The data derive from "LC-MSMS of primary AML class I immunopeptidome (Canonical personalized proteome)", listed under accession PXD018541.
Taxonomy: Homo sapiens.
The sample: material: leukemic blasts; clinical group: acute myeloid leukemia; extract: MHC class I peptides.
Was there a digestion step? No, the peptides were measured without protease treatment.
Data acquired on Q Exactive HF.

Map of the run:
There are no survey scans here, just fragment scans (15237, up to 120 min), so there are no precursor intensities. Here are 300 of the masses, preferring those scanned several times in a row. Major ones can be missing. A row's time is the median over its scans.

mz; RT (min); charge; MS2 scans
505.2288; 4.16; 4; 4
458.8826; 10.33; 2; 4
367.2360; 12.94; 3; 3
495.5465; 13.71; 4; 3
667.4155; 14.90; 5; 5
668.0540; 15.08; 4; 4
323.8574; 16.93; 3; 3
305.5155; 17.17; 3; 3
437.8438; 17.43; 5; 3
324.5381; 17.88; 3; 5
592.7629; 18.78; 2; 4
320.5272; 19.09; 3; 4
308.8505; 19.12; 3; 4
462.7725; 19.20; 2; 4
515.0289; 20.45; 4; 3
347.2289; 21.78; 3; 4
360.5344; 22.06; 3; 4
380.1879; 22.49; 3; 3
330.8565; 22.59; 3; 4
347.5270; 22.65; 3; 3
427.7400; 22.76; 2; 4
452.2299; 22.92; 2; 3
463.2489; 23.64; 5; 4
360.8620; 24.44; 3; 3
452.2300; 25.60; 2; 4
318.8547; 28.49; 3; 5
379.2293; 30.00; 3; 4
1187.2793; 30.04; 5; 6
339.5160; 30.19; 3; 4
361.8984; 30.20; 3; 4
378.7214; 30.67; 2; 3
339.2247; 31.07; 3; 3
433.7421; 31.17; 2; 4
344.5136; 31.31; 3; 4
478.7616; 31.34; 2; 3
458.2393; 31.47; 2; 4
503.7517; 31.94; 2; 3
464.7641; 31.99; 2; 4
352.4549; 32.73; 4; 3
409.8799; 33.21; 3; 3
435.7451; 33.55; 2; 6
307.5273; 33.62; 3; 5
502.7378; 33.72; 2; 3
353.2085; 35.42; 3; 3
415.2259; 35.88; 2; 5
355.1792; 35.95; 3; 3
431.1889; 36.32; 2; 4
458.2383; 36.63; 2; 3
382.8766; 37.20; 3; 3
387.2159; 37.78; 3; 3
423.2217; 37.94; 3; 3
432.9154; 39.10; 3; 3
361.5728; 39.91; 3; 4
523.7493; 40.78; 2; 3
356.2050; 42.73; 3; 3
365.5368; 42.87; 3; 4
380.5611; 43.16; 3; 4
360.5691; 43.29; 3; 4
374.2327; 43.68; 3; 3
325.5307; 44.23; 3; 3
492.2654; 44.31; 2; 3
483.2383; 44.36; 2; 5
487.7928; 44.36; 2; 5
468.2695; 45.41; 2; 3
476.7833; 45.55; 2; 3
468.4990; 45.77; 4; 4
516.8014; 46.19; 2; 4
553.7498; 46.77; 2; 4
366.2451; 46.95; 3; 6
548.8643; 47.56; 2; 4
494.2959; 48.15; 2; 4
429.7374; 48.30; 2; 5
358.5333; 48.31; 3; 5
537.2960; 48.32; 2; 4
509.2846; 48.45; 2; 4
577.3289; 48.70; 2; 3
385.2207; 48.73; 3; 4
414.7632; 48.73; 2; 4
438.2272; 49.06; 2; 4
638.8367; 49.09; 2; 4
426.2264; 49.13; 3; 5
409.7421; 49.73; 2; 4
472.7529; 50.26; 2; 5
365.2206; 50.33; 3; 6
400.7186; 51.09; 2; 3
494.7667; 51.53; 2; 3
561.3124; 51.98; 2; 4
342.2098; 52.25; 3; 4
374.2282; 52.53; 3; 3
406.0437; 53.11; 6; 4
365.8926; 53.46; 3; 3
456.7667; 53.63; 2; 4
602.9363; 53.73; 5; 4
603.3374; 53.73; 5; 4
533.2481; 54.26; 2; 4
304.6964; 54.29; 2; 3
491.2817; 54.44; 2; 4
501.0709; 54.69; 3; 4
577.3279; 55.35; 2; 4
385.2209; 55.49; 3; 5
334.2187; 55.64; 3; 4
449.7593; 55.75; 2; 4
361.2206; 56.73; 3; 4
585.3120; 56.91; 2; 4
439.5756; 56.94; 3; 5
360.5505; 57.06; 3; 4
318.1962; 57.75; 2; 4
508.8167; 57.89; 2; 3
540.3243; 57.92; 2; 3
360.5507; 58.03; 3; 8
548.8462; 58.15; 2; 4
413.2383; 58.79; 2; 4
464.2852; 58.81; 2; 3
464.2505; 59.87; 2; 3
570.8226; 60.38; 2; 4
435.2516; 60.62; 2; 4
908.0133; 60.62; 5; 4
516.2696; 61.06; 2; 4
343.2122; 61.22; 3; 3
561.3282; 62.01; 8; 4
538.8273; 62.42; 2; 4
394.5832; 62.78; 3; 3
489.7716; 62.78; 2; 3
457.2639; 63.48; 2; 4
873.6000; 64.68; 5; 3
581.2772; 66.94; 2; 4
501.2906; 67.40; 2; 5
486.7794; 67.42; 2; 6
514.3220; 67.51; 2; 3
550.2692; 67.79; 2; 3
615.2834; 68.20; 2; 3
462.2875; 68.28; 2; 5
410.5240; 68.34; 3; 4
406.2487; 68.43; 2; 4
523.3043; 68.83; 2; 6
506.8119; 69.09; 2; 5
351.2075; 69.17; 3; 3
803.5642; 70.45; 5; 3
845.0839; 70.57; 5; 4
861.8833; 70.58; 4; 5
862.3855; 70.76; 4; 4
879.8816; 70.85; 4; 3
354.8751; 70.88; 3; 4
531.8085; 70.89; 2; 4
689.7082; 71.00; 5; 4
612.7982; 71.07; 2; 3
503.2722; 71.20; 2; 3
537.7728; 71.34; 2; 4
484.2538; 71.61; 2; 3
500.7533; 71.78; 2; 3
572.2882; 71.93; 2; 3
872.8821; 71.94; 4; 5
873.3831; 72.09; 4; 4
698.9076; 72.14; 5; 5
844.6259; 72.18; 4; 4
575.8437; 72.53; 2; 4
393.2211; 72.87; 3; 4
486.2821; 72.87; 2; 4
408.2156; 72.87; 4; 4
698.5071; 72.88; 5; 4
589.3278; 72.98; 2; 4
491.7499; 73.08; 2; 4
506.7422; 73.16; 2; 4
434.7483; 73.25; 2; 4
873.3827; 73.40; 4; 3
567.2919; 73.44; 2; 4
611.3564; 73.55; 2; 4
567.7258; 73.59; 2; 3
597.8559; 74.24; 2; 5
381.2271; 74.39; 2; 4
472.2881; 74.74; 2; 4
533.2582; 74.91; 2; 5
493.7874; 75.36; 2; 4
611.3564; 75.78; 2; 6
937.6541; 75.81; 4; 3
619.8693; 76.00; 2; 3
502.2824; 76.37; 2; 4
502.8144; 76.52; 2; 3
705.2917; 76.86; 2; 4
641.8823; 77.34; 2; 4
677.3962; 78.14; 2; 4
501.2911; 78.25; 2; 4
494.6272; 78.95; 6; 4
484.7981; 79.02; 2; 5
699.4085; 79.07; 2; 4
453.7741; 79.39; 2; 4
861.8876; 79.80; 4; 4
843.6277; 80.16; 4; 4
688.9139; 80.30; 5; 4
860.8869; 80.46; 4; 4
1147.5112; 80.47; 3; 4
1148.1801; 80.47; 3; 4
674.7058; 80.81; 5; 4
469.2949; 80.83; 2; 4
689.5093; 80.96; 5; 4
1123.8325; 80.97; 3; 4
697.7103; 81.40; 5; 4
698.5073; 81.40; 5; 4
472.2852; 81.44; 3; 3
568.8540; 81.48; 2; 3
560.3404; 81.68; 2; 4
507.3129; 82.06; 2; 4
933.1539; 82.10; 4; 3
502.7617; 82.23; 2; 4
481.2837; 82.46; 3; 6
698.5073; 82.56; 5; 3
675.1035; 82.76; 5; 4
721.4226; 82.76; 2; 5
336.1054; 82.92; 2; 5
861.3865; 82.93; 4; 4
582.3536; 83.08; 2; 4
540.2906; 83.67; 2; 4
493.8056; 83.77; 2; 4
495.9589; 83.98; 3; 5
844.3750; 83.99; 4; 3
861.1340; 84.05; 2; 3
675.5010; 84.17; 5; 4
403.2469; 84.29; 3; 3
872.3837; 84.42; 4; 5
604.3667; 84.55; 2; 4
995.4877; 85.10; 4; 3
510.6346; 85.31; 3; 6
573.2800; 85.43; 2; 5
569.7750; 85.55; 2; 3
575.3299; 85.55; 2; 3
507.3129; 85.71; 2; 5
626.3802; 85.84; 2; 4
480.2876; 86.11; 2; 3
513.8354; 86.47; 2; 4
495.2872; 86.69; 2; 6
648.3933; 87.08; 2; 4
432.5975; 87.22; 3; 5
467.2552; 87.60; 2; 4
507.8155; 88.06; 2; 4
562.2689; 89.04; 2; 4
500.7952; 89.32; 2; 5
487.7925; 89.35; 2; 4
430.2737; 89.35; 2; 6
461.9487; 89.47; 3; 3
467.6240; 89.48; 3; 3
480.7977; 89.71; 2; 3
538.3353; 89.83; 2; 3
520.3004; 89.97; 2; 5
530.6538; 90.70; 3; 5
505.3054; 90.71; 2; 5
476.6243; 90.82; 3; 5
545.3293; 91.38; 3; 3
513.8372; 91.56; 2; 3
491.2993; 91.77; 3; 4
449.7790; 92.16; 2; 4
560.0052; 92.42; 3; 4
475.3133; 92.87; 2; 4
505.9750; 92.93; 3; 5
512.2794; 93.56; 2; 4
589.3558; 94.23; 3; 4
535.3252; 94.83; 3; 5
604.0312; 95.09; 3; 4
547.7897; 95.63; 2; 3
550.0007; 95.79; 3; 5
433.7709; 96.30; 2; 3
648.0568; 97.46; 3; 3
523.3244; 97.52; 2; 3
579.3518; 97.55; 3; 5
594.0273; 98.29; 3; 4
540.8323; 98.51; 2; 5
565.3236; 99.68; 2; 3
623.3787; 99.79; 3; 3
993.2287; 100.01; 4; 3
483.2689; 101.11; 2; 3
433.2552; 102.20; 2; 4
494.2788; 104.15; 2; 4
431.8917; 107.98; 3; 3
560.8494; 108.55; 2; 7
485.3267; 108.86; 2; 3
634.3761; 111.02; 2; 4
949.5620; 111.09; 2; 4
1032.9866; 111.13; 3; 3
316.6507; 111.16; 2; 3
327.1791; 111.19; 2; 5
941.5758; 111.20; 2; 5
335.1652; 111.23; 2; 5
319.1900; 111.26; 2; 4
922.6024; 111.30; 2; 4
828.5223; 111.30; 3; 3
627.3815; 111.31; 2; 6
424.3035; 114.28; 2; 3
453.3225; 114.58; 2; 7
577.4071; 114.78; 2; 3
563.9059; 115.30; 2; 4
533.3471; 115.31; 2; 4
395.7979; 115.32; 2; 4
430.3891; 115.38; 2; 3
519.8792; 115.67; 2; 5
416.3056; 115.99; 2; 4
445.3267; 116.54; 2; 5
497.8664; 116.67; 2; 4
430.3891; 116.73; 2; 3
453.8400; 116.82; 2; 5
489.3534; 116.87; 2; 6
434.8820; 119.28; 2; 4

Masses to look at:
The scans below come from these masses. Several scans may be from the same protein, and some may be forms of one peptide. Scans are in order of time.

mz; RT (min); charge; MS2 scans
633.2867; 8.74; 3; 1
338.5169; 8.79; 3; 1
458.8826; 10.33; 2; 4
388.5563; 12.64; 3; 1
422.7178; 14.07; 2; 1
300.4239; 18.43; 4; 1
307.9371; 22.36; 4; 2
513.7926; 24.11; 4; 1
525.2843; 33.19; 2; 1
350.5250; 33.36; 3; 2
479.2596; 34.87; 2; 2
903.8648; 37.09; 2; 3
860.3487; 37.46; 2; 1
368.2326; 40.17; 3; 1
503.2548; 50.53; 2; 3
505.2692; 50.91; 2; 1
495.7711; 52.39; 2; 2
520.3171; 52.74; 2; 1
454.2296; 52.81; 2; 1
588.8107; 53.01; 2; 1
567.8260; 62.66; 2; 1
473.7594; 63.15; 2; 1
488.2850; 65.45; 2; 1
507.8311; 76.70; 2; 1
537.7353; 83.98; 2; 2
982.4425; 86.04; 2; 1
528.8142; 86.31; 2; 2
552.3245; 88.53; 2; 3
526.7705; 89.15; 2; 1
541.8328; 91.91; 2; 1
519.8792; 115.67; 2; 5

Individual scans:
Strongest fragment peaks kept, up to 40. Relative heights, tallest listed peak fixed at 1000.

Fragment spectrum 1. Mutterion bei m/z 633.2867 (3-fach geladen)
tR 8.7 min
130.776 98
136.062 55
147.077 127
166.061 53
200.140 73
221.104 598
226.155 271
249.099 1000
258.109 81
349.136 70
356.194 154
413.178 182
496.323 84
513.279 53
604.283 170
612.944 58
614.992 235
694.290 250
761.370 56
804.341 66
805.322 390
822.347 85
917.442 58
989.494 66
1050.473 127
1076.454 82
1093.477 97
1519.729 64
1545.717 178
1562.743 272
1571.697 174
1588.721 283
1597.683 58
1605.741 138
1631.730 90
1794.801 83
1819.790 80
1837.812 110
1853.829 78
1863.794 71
Peptide call: unidentified

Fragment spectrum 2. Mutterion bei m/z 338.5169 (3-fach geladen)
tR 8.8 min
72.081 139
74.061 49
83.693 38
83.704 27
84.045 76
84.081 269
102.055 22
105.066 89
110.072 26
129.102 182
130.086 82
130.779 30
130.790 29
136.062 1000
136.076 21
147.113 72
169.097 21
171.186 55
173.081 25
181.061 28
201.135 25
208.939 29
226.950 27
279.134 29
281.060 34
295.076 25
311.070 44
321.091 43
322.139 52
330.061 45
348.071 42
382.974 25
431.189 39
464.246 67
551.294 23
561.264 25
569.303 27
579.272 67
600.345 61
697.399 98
Peptide call: SQTPERPAK - probable
Protein: Nuclear envelope pore membrane protein POM 121 (POM121, Q96HA1) (or a close relative)
Marked peaks: immonium K-NH3 at 84.081, y1-H2O at 129.102, y6 at 697.399, y1-NH3 at 130.086, immonium E-H2O at 84.045, y1 at 147.113, y5 at 600.345, y1++ at 74.061, immonium E at 102.055

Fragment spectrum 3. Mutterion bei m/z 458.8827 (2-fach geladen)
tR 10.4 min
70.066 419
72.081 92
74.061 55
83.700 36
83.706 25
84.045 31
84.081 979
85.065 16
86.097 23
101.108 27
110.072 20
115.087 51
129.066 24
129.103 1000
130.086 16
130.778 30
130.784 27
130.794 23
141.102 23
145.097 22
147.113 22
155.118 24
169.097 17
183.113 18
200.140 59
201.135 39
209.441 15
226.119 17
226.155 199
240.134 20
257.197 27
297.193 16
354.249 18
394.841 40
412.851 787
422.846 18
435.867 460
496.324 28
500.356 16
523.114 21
Peptide call: none found

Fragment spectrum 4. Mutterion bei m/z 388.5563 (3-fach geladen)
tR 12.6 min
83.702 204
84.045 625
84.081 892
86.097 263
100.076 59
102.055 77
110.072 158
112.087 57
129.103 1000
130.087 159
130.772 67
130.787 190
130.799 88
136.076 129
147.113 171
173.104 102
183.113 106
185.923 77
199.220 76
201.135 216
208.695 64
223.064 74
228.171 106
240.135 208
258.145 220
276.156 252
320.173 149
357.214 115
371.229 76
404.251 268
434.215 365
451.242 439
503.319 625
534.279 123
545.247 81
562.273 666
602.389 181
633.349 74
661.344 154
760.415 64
Peptide call: RYNQVVKEK - secure
Protein: Outer dense fiber protein 2 (ODF2, Q5BJF6)
Marked peaks: y1-H2O at 129.103, immonium K-NH3 at 84.081, b4 at 562.273, y4 at 503.319, immonium E-H2O at 84.045, b3 at 434.215, y3 at 404.251, y2 at 276.156, y2-H2O at 258.145, y5 at 602.389, y1 at 147.113, y1-NH3 at 130.087, b5 at 661.344, b2 at 320.173, immonium Y at 136.076, a4 at 534.279, y6-NH3++ at 357.214, b4-NH3 at 545.247, immonium E at 102.055, a5 at 633.349, b6 at 760.415, immonium R-NH3 at 112.087

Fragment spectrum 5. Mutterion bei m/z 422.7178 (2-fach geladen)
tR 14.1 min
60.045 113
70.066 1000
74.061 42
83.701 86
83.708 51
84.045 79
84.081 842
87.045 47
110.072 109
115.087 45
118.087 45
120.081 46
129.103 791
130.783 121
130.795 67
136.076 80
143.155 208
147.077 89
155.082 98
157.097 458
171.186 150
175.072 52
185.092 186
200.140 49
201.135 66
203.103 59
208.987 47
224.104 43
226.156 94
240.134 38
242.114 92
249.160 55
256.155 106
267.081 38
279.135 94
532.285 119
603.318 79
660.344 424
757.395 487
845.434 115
Peptide call: SPGAGRNSV - secure
Protein: Interleukin-17 receptor A (IL17RA, Q96F46)
Marked peaks: immonium P at 70.066, y8 at 757.395, a2 at 157.097, y7 at 660.344, b2 at 185.092, y5 at 532.285, a1 at 60.045, internal PG at 155.082, b3 at 242.114, y6 at 603.318, y1 at 118.087, b3-H2O at 224.104

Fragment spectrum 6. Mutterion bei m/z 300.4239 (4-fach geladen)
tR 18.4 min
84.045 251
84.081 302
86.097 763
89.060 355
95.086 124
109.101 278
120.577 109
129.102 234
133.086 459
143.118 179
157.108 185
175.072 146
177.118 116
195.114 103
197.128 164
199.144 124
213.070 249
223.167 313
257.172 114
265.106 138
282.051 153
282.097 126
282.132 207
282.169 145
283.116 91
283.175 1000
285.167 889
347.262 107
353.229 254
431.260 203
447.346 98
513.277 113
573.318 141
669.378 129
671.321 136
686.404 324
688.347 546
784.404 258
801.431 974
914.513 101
Peptide call: RQIDRQNRL - secure
Protein: Fibronectin type III domain-containing protein 3B (FNDC3B, Q53EP0)
Marked peaks: y6 at 801.431, b2 at 285.167, immonium L/I at 86.097, y5 at 686.404, y6-NH3 at 784.404, immonium Q-NH3 at 84.045, b5 at 669.378, a2 at 257.172, b4 at 513.277, y7 at 914.513

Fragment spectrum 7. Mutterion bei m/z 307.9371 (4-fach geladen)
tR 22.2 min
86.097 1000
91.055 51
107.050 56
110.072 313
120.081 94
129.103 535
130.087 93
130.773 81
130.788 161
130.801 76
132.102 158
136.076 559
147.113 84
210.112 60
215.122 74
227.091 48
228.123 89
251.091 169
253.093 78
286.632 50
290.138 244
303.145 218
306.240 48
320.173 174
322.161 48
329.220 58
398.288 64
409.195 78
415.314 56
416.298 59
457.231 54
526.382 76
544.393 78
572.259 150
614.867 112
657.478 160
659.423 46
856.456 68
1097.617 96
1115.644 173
Peptide call: YRHDKRIKL - secure
Protein: Ras-related protein Rab-3D (RAB3D, O95716)
Marked peaks: immonium L/I at 86.097, immonium Y at 136.076, immonium H at 110.072, b2-NH3 at 303.145, b2 at 320.173, y5 at 657.478, y1 at 132.102, b4 at 572.259, prec++ at 614.867, internal RHD at 409.195, internal HD at 253.093, internal KRIK at 526.382, b6 at 856.456, internal KRI at 398.288, b3 at 457.231, b4++ at 286.632

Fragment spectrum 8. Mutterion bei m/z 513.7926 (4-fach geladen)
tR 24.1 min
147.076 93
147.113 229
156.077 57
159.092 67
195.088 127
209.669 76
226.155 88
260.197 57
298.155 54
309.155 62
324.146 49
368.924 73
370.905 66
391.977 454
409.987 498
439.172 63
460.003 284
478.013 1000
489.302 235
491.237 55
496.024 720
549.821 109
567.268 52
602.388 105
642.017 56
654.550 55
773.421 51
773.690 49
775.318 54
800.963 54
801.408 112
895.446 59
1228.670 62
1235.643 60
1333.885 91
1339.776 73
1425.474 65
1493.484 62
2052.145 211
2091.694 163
Peptide call: KWHDKQYKKAHLGTALK - probable
Protein: Small ribosomal subunit protein uS12 (RPS23, P62266)
Marked peaks: y5 at 489.302, y1 at 147.113, prec at 2052.145, y6 at 602.388, y12-H2O at 1339.776, immonium W at 159.092, y2 at 260.197, y16+++ at 642.017, b2-NH3 at 298.155, y14++ at 800.963, b4 at 567.268, b12-H2O++ at 773.421

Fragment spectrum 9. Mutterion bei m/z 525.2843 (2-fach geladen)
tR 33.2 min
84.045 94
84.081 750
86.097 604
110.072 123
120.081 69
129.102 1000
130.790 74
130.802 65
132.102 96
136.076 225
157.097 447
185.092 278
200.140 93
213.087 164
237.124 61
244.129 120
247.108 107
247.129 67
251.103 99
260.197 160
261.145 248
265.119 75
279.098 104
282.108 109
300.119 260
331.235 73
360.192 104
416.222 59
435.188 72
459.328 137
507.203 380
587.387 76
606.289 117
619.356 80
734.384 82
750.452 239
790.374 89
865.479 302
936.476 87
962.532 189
Peptide call: SPDYQKAKL - secure
Protein: Membrane-spanning 4-domains subfamily A member 3 (MS4A3, Q96HJ5)
Marked peaks: immonium K-NH3 at 84.081, immonium L/I at 86.097, a2 at 157.097, y7 at 865.479, b2 at 185.092, b3 at 300.119, y6 at 750.452, immonium Y at 136.076, y8 at 962.532, internal PD at 213.087, y2 at 260.197, y4 at 459.328, b3-H2O at 282.108, internal DY at 279.098, internal DY-CO at 251.103, y1 at 132.102, immonium Q-NH3 at 84.045, internal KA at 200.140, b7 at 790.374, y5 at 587.387, y3 at 331.235

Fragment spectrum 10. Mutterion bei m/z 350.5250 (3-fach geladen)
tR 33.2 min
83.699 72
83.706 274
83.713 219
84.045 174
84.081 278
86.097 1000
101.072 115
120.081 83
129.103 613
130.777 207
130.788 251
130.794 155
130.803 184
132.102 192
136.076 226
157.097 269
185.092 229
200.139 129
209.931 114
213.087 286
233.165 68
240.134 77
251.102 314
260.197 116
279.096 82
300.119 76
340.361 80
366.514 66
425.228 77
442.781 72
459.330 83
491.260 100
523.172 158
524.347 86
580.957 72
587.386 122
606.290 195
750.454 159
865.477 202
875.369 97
The same neutral mass as scan 9, in a different charge state and at about the same time. Shared peaks include scan 9's b2, b3, y1, y2, y4, y5, y6 and y7.
Peptide call: SPDYQKAKL - secure
Protein: Membrane-spanning 4-domains subfamily A member 3 (MS4A3, Q96HJ5)
Marked peaks: immonium L/I at 86.097, immonium K-NH3 at 84.081, a2 at 157.097, b2 at 185.092, immonium Y at 136.076, y7 at 865.477, y1 at 132.102, immonium Q-NH3 at 84.045, y6 at 750.454, y5 at 587.386, y2 at 260.197, immonium Q at 101.072, internal YQKA at 491.260, y4 at 459.330, b3 at 300.119

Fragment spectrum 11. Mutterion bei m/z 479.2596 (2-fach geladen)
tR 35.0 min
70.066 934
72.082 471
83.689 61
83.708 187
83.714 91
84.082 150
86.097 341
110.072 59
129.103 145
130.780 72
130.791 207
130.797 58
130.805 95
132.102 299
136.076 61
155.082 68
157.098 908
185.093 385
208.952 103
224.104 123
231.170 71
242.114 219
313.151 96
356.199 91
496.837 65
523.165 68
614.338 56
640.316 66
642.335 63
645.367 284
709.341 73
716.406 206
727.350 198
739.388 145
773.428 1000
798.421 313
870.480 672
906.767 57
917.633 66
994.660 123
Against scan 5, this peptide measures about 113.08 Da heavier. Shared peaks include that scan's b2 and b3. Moved by the same mass: that scan's y1 to 231.170 (y2 here), y5 to 645.367 (y6 here), y6 to 716.406 (y7 here), y7 to 773.428 (y8 here), y8 to 870.480 (y9 here).
Peptide call: SPGAGRNSVL - secure
Protein: Interleukin-17 receptor A (IL17RA, Q96F46)
Marked peaks: y8 at 773.428, immonium P at 70.066, a2 at 157.098, y9 at 870.480, immonium V at 72.082, b2 at 185.093, immonium L/I at 86.097, y1 at 132.102, y6 at 645.367, b3 at 242.114, y7 at 716.406, b8 at 727.350, b3-H2O at 224.104, b4 at 313.151, b8-H2O at 709.341, y2 at 231.170, internal PG at 155.082, b7 at 640.316

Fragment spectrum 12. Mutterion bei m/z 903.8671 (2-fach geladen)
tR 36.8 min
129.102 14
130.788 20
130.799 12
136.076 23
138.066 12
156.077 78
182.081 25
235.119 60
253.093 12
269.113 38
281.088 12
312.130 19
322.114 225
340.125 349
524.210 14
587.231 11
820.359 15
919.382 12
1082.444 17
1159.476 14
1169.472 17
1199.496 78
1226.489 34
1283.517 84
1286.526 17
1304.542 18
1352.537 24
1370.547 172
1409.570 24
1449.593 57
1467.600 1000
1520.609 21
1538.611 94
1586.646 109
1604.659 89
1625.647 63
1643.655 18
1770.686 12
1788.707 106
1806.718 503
Peptide call: SDHPSGGSYRDSYESY - secure
Protein: RNA-binding motif protein, X chromosome (RBMX, P38159) (or a close relative)
Marked peaks: y13 at 1467.600, prec at 1806.718, b3 at 340.125, b3-H2O at 322.114, y12 at 1370.547, y14-H2O at 1586.646, b14 at 1538.611, y14 at 1604.659, y11 at 1283.517, b15 at 1625.647, internal HP at 235.119, y13-H2O at 1449.593, y2 at 269.113, y10 at 1226.489, y1 at 182.081, b13 at 1409.570, y12-H2O at 1352.537, immonium Y at 136.076, b14-H2O at 1520.609, a3 at 312.130, y8 at 1082.444, y9 at 1169.472, b5 at 524.210, b11 at 1159.476, y7 at 919.382, internal DH at 253.093

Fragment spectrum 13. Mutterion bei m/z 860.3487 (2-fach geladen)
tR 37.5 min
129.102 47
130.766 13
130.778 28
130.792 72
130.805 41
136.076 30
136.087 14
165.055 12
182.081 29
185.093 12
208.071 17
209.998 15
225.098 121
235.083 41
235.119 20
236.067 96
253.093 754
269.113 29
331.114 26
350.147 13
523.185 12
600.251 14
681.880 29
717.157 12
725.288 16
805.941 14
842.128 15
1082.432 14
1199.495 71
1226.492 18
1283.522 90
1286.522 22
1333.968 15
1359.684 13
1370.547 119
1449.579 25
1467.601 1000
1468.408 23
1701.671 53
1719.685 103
Compared with scan 12, the neutral mass is about 87.04 Da lighter. Shared peaks include that scan's y1, y2, y8, y10, y11, y12 and y13. Moved by the same mass: that scan's b3 to 253.093 (b2 here).
Peptide call: DHPSGGSYRDSYESY - secure
Protein: RNA-binding motif protein, X chromosome (RBMX, P38159) (or a close relative)
Marked peaks: y13 at 1467.601, b2 at 253.093, a2 at 225.098, y12 at 1370.547, prec at 1719.685, y11 at 1283.522, b2-H2O at 235.083, immonium Y at 136.076, y2 at 269.113, y1 at 182.081, y13-H2O at 1449.579, internal HP at 235.119, y10 at 1226.492, y8 at 1082.432, b3 at 350.147, internal PS at 185.093

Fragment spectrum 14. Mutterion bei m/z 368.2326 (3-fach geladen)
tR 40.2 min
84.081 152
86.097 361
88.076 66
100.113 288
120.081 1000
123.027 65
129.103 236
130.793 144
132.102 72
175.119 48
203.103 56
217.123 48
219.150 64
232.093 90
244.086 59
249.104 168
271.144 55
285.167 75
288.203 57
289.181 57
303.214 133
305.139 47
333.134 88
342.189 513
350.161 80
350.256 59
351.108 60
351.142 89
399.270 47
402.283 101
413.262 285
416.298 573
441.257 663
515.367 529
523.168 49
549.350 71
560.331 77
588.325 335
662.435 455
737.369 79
Peptide call: RQGVFVKRL - secure
Protein: Interferon regulatory factor 8 (IRF8, Q02556)
Marked peaks: immonium F at 120.081, b4 at 441.257, y3 at 416.298, y4 at 515.367, b3 at 342.189, y5 at 662.435, immonium L/I at 86.097, b5 at 588.325, a4 at 413.262, immonium K-NH3 at 84.081, a5 at 560.331, b2 at 285.167, y1 at 132.102, y2 at 288.203, y3-NH3 at 399.270

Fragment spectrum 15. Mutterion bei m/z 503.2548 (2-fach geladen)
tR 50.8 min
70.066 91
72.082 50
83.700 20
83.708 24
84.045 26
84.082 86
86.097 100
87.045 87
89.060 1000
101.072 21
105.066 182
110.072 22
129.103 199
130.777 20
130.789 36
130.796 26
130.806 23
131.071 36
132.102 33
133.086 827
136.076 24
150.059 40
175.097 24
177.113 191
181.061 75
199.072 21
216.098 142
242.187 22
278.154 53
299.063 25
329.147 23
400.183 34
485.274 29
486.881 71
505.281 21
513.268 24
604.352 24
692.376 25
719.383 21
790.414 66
Peptide call: SQADVNLKM - probable
Protein: Protein rogdi homolog (ROGDI, Q9GZN7)
Marked peaks: b2 at 216.098, immonium L/I at 86.097, immonium K-NH3 at 84.082, y7 at 790.414, y2 at 278.154, immonium V at 72.082, y1 at 150.059, immonium Q-NH3 at 84.045, y5 at 604.352, y4 at 505.281, immonium Q at 101.072, y6 at 719.383, b2-NH3 at 199.072

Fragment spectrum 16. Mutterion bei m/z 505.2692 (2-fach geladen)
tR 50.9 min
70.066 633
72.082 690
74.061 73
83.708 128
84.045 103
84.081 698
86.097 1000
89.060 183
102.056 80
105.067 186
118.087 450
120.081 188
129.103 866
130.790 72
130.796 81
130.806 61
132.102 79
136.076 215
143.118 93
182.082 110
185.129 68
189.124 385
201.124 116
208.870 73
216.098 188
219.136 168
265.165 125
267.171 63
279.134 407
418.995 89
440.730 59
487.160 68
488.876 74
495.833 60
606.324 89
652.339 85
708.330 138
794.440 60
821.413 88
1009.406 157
Peptide call: SQNKSYLAV - secure
Protein: U3 small nucleolar RNA-associated protein NOL7 (NOL7, Q9UMY1)
Marked peaks: immonium L/I at 86.097, immonium K-NH3 at 84.081, immonium V at 72.082, y1 at 118.087, y2 at 189.124, immonium Y at 136.076, b2 at 216.098, b6 at 708.330, immonium Q-NH3 at 84.045, b7 at 821.413, y7 at 794.440

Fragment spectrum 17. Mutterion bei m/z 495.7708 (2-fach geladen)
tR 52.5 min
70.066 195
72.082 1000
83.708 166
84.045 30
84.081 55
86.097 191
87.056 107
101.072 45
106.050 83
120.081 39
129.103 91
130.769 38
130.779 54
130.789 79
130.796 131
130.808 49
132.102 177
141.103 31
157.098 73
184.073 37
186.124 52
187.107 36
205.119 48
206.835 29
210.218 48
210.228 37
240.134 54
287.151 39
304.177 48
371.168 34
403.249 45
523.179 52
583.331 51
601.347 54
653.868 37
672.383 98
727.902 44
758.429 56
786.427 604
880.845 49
Peptide call: FRVPTANVS - secure
Protein: Glyceraldehyde-3-phosphate dehydrogenase (GAPDH, P04406)
Marked peaks: immonium V at 72.082, b7 at 786.427, immonium P at 70.066, immonium N at 87.056, b6 at 672.383, y1 at 106.050, a7 at 758.429, b5 at 601.347, b5-H2O at 583.331, b2 at 304.177, y2 at 205.119, b3 at 403.249, immonium F at 120.081, b2-NH3 at 287.151, y2-H2O at 187.107

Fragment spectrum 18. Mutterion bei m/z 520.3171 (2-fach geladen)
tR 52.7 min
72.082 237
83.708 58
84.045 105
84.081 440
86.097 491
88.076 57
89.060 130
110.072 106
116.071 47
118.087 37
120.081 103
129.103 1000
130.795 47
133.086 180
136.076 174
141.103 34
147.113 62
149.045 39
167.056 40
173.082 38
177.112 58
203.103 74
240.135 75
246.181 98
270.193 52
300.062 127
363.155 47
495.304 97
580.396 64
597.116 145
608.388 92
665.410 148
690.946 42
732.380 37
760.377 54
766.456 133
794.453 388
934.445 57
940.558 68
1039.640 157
Peptide call: RLPQLGEKV - secure
Protein: Cell cycle and apoptosis regulator protein 2 (CCAR2, Q8N163)
Marked peaks: immonium L/I at 86.097, immonium K-NH3 at 84.081, b7 at 794.453, immonium V at 72.082, b6 at 665.410, a7 at 766.456, immonium E-H2O at 84.045, y2 at 246.181, b4 at 495.304, b5 at 608.388, a5 at 580.396, b2 at 270.193, y1 at 118.087

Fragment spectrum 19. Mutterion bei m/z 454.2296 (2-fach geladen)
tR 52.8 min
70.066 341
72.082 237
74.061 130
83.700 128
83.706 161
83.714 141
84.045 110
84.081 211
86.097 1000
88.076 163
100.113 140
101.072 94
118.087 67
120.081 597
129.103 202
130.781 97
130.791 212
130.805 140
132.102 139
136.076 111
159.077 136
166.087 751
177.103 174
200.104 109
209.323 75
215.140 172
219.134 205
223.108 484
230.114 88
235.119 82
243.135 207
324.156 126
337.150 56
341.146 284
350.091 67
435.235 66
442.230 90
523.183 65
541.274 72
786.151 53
Peptide call: LEAQAATGF - secure
Protein: Plectin (PLEC, Q15149) (or a close relative)
Marked peaks: immonium L/I at 86.097, y1 at 166.087, immonium F at 120.081, y2 at 223.108, b2 at 243.135, a2 at 215.140, internal TG at 159.077, immonium T at 74.061, y3 at 324.156, immonium E-H2O at 84.045, internal AQ at 200.104, immonium Q at 101.072, b4 at 442.230, internal ATG at 230.114

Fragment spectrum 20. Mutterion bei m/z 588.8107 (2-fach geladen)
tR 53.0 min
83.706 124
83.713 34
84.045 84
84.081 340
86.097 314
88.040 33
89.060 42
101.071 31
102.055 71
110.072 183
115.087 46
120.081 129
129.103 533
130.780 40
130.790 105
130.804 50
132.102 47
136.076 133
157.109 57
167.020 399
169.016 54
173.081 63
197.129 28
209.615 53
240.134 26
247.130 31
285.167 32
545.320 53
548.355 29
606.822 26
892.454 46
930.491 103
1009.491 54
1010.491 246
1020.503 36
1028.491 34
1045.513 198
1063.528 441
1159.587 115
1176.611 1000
Peptide call: RQFLNRDDI - secure
Protein: V-type proton ATPase subunit F (ATP6V1F, Q16864)
Marked peaks: prec at 1176.611, immonium L/I at 86.097, b8 at 1045.513, immonium F at 120.081, b7 at 930.491, immonium Q-NH3 at 84.045, b4 at 545.320, y1 at 132.102, y7 at 892.454, y8 at 1020.503, b8-NH3 at 1028.491, immonium D at 88.040, b2 at 285.167, y2 at 247.130, immonium Q at 101.071

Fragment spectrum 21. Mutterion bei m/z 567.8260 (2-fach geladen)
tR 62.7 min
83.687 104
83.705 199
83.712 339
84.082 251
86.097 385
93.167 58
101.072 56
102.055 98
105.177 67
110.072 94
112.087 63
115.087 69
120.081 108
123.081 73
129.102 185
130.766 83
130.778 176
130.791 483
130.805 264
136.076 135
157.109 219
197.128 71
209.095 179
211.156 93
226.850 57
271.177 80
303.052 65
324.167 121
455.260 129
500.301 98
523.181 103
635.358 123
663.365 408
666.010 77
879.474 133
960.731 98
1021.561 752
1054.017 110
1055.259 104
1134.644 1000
Peptide call: RVMLYPSRI - probable
Protein: Large ribosomal subunit protein eL33 (RPL35A, P18077)
Marked peaks: prec at 1134.644, b5 at 663.365, immonium L/I at 86.097, immonium Y at 136.076, y7 at 879.474, y4-NH3 at 455.260, y5 at 635.358, b4 at 500.301, y2-NH3 at 271.177, immonium R-NH3 at 112.087

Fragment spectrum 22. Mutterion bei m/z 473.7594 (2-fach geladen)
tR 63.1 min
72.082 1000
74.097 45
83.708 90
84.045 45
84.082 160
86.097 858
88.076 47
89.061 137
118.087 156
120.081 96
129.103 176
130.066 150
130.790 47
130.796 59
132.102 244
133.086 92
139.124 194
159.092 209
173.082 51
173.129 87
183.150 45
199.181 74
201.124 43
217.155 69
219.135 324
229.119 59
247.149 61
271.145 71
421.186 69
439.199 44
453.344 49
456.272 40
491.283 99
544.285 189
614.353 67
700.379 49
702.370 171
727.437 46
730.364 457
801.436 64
Peptide call: RVSGGSWVV - favoured
Protein: Beta/gamma crystallin domain-containing protein 1 (CRYBG1, Q9Y4K1), if the peptide is right
Marked peaks: immonium V at 72.082, b7 at 730.364, immonium W at 159.092, b6 at 544.285, a7 at 702.370, y1 at 118.087, y2 at 217.155

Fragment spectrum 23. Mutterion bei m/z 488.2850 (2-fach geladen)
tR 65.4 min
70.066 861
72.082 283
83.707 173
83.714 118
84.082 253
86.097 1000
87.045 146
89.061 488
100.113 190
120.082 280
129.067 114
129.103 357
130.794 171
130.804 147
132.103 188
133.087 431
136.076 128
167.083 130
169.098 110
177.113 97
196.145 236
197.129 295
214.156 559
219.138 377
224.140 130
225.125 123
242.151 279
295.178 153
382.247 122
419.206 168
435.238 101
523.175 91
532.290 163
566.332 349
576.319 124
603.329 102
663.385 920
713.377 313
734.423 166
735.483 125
Peptide call: QIAPPSHLI - secure
Protein: Tumor protein 63 (TP63, Q9H3D4)
Marked peaks: immonium L/I at 86.097, y6 at 663.385, immonium P at 70.066, a2 at 214.156, y5 at 566.332, b7-H2O at 713.377, b2 at 242.151, y1 at 132.103, internal PPSH at 419.206, y7 at 734.423, internal PPSHL at 532.290, b3-H2O at 295.178, b2-H2O at 224.140, b6-H2O at 576.319, b2-NH3 at 225.125, y3 at 382.247, internal AP at 169.098, internal PSHL at 435.238

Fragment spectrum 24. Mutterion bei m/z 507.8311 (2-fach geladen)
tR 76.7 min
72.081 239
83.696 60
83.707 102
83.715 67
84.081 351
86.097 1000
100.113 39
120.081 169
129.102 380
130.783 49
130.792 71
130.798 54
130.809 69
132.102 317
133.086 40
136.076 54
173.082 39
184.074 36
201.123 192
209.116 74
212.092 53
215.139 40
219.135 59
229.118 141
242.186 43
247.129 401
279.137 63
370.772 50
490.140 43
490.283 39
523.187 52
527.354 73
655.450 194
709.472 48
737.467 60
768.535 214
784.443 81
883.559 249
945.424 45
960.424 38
Peptide call: KLKTALLDI - probable
Protein: Long-chain-fatty-acid--CoA ligase 4 (ACSL4, O60488)
Marked peaks: immonium L/I at 86.097, y2 at 247.129, immonium K-NH3 at 84.081, y1 at 132.102, b8 at 883.559, b7 at 768.535, b6 at 655.450, y2-H2O at 229.118, b2 at 242.186

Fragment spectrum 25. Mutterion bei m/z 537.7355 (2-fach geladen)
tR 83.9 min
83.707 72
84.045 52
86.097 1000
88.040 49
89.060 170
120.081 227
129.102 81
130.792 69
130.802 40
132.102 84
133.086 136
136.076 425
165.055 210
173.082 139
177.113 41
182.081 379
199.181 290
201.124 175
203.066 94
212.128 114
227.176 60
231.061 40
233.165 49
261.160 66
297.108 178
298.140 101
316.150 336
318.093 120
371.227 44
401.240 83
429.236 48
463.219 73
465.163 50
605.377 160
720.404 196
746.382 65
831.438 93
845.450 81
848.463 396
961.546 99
Peptide call: LSDLFSDDY - secure
Protein: CCAAT/enhancer-binding protein beta (CEBPB, P17676)
Marked peaks: immonium L/I at 86.097, immonium Y at 136.076, y1 at 182.081, b3 at 316.150, immonium F at 120.081, y2 at 297.108, b2 at 201.124, internal SDD at 318.093, b3-H2O at 298.140, internal SD at 203.066, a4 at 401.240, internal SDLF at 463.219, internal LF at 261.160, internal FSDD at 465.163, internal LF-CO at 233.165, immonium D at 88.040, b4 at 429.236, internal DD at 231.061

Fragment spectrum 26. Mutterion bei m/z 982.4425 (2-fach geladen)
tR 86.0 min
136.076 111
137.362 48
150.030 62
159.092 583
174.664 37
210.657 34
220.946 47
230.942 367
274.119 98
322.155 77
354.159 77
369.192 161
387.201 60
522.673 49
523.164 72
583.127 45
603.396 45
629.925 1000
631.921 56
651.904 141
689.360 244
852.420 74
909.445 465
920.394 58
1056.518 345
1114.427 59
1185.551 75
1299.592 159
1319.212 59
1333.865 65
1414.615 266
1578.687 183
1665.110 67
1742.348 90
Peptide call: ISWYDNEFGYSNRVVD - secure
Protein: Glyceraldehyde-3-phosphate dehydrogenase (GAPDH, P04406)
Marked peaks: immonium W at 159.092, y8 at 909.445, y9 at 1056.518, y12 at 1414.615, y6 at 689.360, b3-H2O at 369.192, y11 at 1299.592, immonium Y at 136.076, internal SW at 274.119, y10 at 1185.551, y7 at 852.420, b3 at 387.201

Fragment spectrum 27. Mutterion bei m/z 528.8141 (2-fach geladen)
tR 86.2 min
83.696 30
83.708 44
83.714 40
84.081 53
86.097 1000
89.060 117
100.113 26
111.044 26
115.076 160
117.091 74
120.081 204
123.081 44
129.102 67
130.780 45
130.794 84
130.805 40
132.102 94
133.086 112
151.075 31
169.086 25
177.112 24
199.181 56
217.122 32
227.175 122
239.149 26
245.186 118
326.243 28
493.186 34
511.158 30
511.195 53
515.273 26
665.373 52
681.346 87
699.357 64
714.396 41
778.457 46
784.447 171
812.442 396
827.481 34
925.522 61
Peptide call: not identified

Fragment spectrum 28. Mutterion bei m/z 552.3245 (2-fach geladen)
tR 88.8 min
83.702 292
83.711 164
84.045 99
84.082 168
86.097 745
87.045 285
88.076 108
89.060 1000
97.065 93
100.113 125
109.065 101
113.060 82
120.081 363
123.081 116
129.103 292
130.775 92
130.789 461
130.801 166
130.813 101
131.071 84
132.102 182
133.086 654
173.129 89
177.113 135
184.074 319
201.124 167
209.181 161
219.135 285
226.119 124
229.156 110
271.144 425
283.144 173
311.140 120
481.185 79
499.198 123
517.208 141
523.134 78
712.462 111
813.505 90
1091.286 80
Peptide call: no reliable match

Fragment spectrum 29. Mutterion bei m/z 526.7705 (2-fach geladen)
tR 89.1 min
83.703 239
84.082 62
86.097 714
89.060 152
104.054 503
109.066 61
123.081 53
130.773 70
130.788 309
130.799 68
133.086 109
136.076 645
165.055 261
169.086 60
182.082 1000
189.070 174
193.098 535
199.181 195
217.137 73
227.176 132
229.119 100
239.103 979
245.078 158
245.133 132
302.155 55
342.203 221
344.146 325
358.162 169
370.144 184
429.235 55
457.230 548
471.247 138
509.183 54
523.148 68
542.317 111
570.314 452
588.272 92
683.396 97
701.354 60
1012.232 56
Peptide call: ILDEVIMGY - secure
Protein: Kinesin-like protein KIF11 (KIF11, P52732)
Marked peaks: y1 at 182.082, y2 at 239.103, immonium L/I at 86.097, immonium Y at 136.076, internal LDEV at 457.230, immonium M at 104.054, b5 at 570.314, internal DEV at 344.146, b3 at 342.203, a2 at 199.181, y3 at 370.144, internal MG at 189.070, internal LDE at 358.162, internal DE at 245.078, b4 at 471.247, internal IM at 245.133, b2 at 227.176, a5 at 542.317, internal LD at 229.119, b6 at 683.396, internal IM-CO at 217.137, internal IMG at 302.155

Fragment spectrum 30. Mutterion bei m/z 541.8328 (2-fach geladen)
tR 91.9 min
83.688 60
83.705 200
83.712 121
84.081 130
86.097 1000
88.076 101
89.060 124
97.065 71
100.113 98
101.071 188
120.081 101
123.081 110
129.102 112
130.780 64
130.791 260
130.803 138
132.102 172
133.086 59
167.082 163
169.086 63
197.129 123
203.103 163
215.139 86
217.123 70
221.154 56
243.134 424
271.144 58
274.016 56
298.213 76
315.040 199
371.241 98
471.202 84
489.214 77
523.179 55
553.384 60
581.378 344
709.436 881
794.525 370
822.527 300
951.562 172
Peptide call: RLTPLQLEI - secure
Protein: Cell cycle and apoptosis regulator protein 2 (CCAR2, Q8N163)
Marked peaks: immonium L/I at 86.097, b6 at 709.436, y2-H2O at 243.134, a7 at 794.525, b5 at 581.378, b7 at 822.527, immonium Q at 101.071, b8 at 951.562, y1 at 132.102, internal LT-H2O at 197.129, b3 at 371.241, internal LT at 215.139, a5 at 553.384

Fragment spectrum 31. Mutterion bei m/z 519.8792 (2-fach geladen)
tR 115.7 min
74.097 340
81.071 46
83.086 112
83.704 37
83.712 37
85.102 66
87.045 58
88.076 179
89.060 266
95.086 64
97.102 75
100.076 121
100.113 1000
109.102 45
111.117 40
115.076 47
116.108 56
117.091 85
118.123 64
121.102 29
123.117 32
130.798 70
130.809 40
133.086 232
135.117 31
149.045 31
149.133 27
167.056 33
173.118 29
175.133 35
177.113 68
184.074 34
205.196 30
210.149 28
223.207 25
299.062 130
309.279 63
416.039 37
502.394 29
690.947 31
Peptide call: VRVLKVVKV-[-0.9840] - uncertain
Protein: 2'-5'-oligoadenylate synthase-like protein (OASL, Q15646), if the peptide is right
Marked peaks: no assignments

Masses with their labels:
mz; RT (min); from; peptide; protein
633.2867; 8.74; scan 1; unassigned; -
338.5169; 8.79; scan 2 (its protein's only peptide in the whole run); SQTPERPAK; POM121 (or a close relative) (rests on one peptide)
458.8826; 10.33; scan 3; unassigned; -
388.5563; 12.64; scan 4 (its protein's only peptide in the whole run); RYNQVVKEK; ODF2 (rests on one peptide)
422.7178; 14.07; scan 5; SPGAGRNSV; IL17RA
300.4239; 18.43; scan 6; RQIDRQNRL; FNDC3B
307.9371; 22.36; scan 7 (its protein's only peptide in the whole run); YRHDKRIKL; RAB3D (rests on one peptide)
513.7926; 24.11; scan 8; KWHDKQYKKAHLGTALK; RPS23
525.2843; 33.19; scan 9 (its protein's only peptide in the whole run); SPDYQKAKL; MS4A3 (rests on one peptide)
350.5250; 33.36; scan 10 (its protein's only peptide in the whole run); SPDYQKAKL; MS4A3 (rests on one peptide)
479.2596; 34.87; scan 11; SPGAGRNSVL; IL17RA
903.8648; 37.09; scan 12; SDHPSGGSYRDSYESY; RBMX (or a close relative)
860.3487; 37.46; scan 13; DHPSGGSYRDSYESY; RBMX (or a close relative)
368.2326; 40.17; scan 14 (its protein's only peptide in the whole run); RQGVFVKRL; IRF8 (rests on one peptide)
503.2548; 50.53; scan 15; SQADVNLKM; ROGDI
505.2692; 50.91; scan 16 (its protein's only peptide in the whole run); SQNKSYLAV; NOL7 (rests on one peptide)
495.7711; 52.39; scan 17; FRVPTANVS; GAPDH
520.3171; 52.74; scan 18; RLPQLGEKV; CCAR2
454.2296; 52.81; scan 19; LEAQAATGF; PLEC (or a close relative)
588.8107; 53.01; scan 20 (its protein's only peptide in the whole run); RQFLNRDDI; ATP6V1F (rests on one peptide)
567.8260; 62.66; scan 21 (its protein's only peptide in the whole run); RVMLYPSRI; RPL35A (rests on one peptide)
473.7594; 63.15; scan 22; RVSGGSWVV (uncertain); CRYBG1, if the peptide is right
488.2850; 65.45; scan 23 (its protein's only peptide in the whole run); QIAPPSHLI; TP63 (rests on one peptide)
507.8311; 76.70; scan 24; KLKTALLDI; ACSL4
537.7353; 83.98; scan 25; LSDLFSDDY; CEBPB
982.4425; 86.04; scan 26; ISWYDNEFGYSNRVVD; GAPDH
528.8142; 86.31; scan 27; unassigned; -
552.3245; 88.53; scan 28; unassigned; -
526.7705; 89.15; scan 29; ILDEVIMGY; KIF11
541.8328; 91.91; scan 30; RLTPLQLEI; CCAR2
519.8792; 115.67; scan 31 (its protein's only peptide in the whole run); VRVLKVVKV-[-0.9840] (uncertain); OASL, if the peptide is right (rests on one peptide)

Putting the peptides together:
- Scans 5 and 11: 2 peptides of Interleukin-17 receptor A (IL17RA, Q96F46). These scans cover residues 708-717 of its 866 residues.
- Scans 12 and 13: 2 peptides of RNA-binding motif protein, X chromosome (RBMX, P38159). These scans cover residues 273-288 of its 391 residues. Each could also come from a close relative.
- Scans 17 and 26: 2 peptides of Glyceraldehyde-3-phosphate dehydrogenase (GAPDH, P04406). These scans cover residues 233-241 and 311-326 of its 335 residues.
- Scans 18 and 30: 2 peptides of Cell cycle and apoptosis regulator protein 2 (CCAR2, Q8N163). These scans cover residues 86-94 and 895-903 of its 923 residues.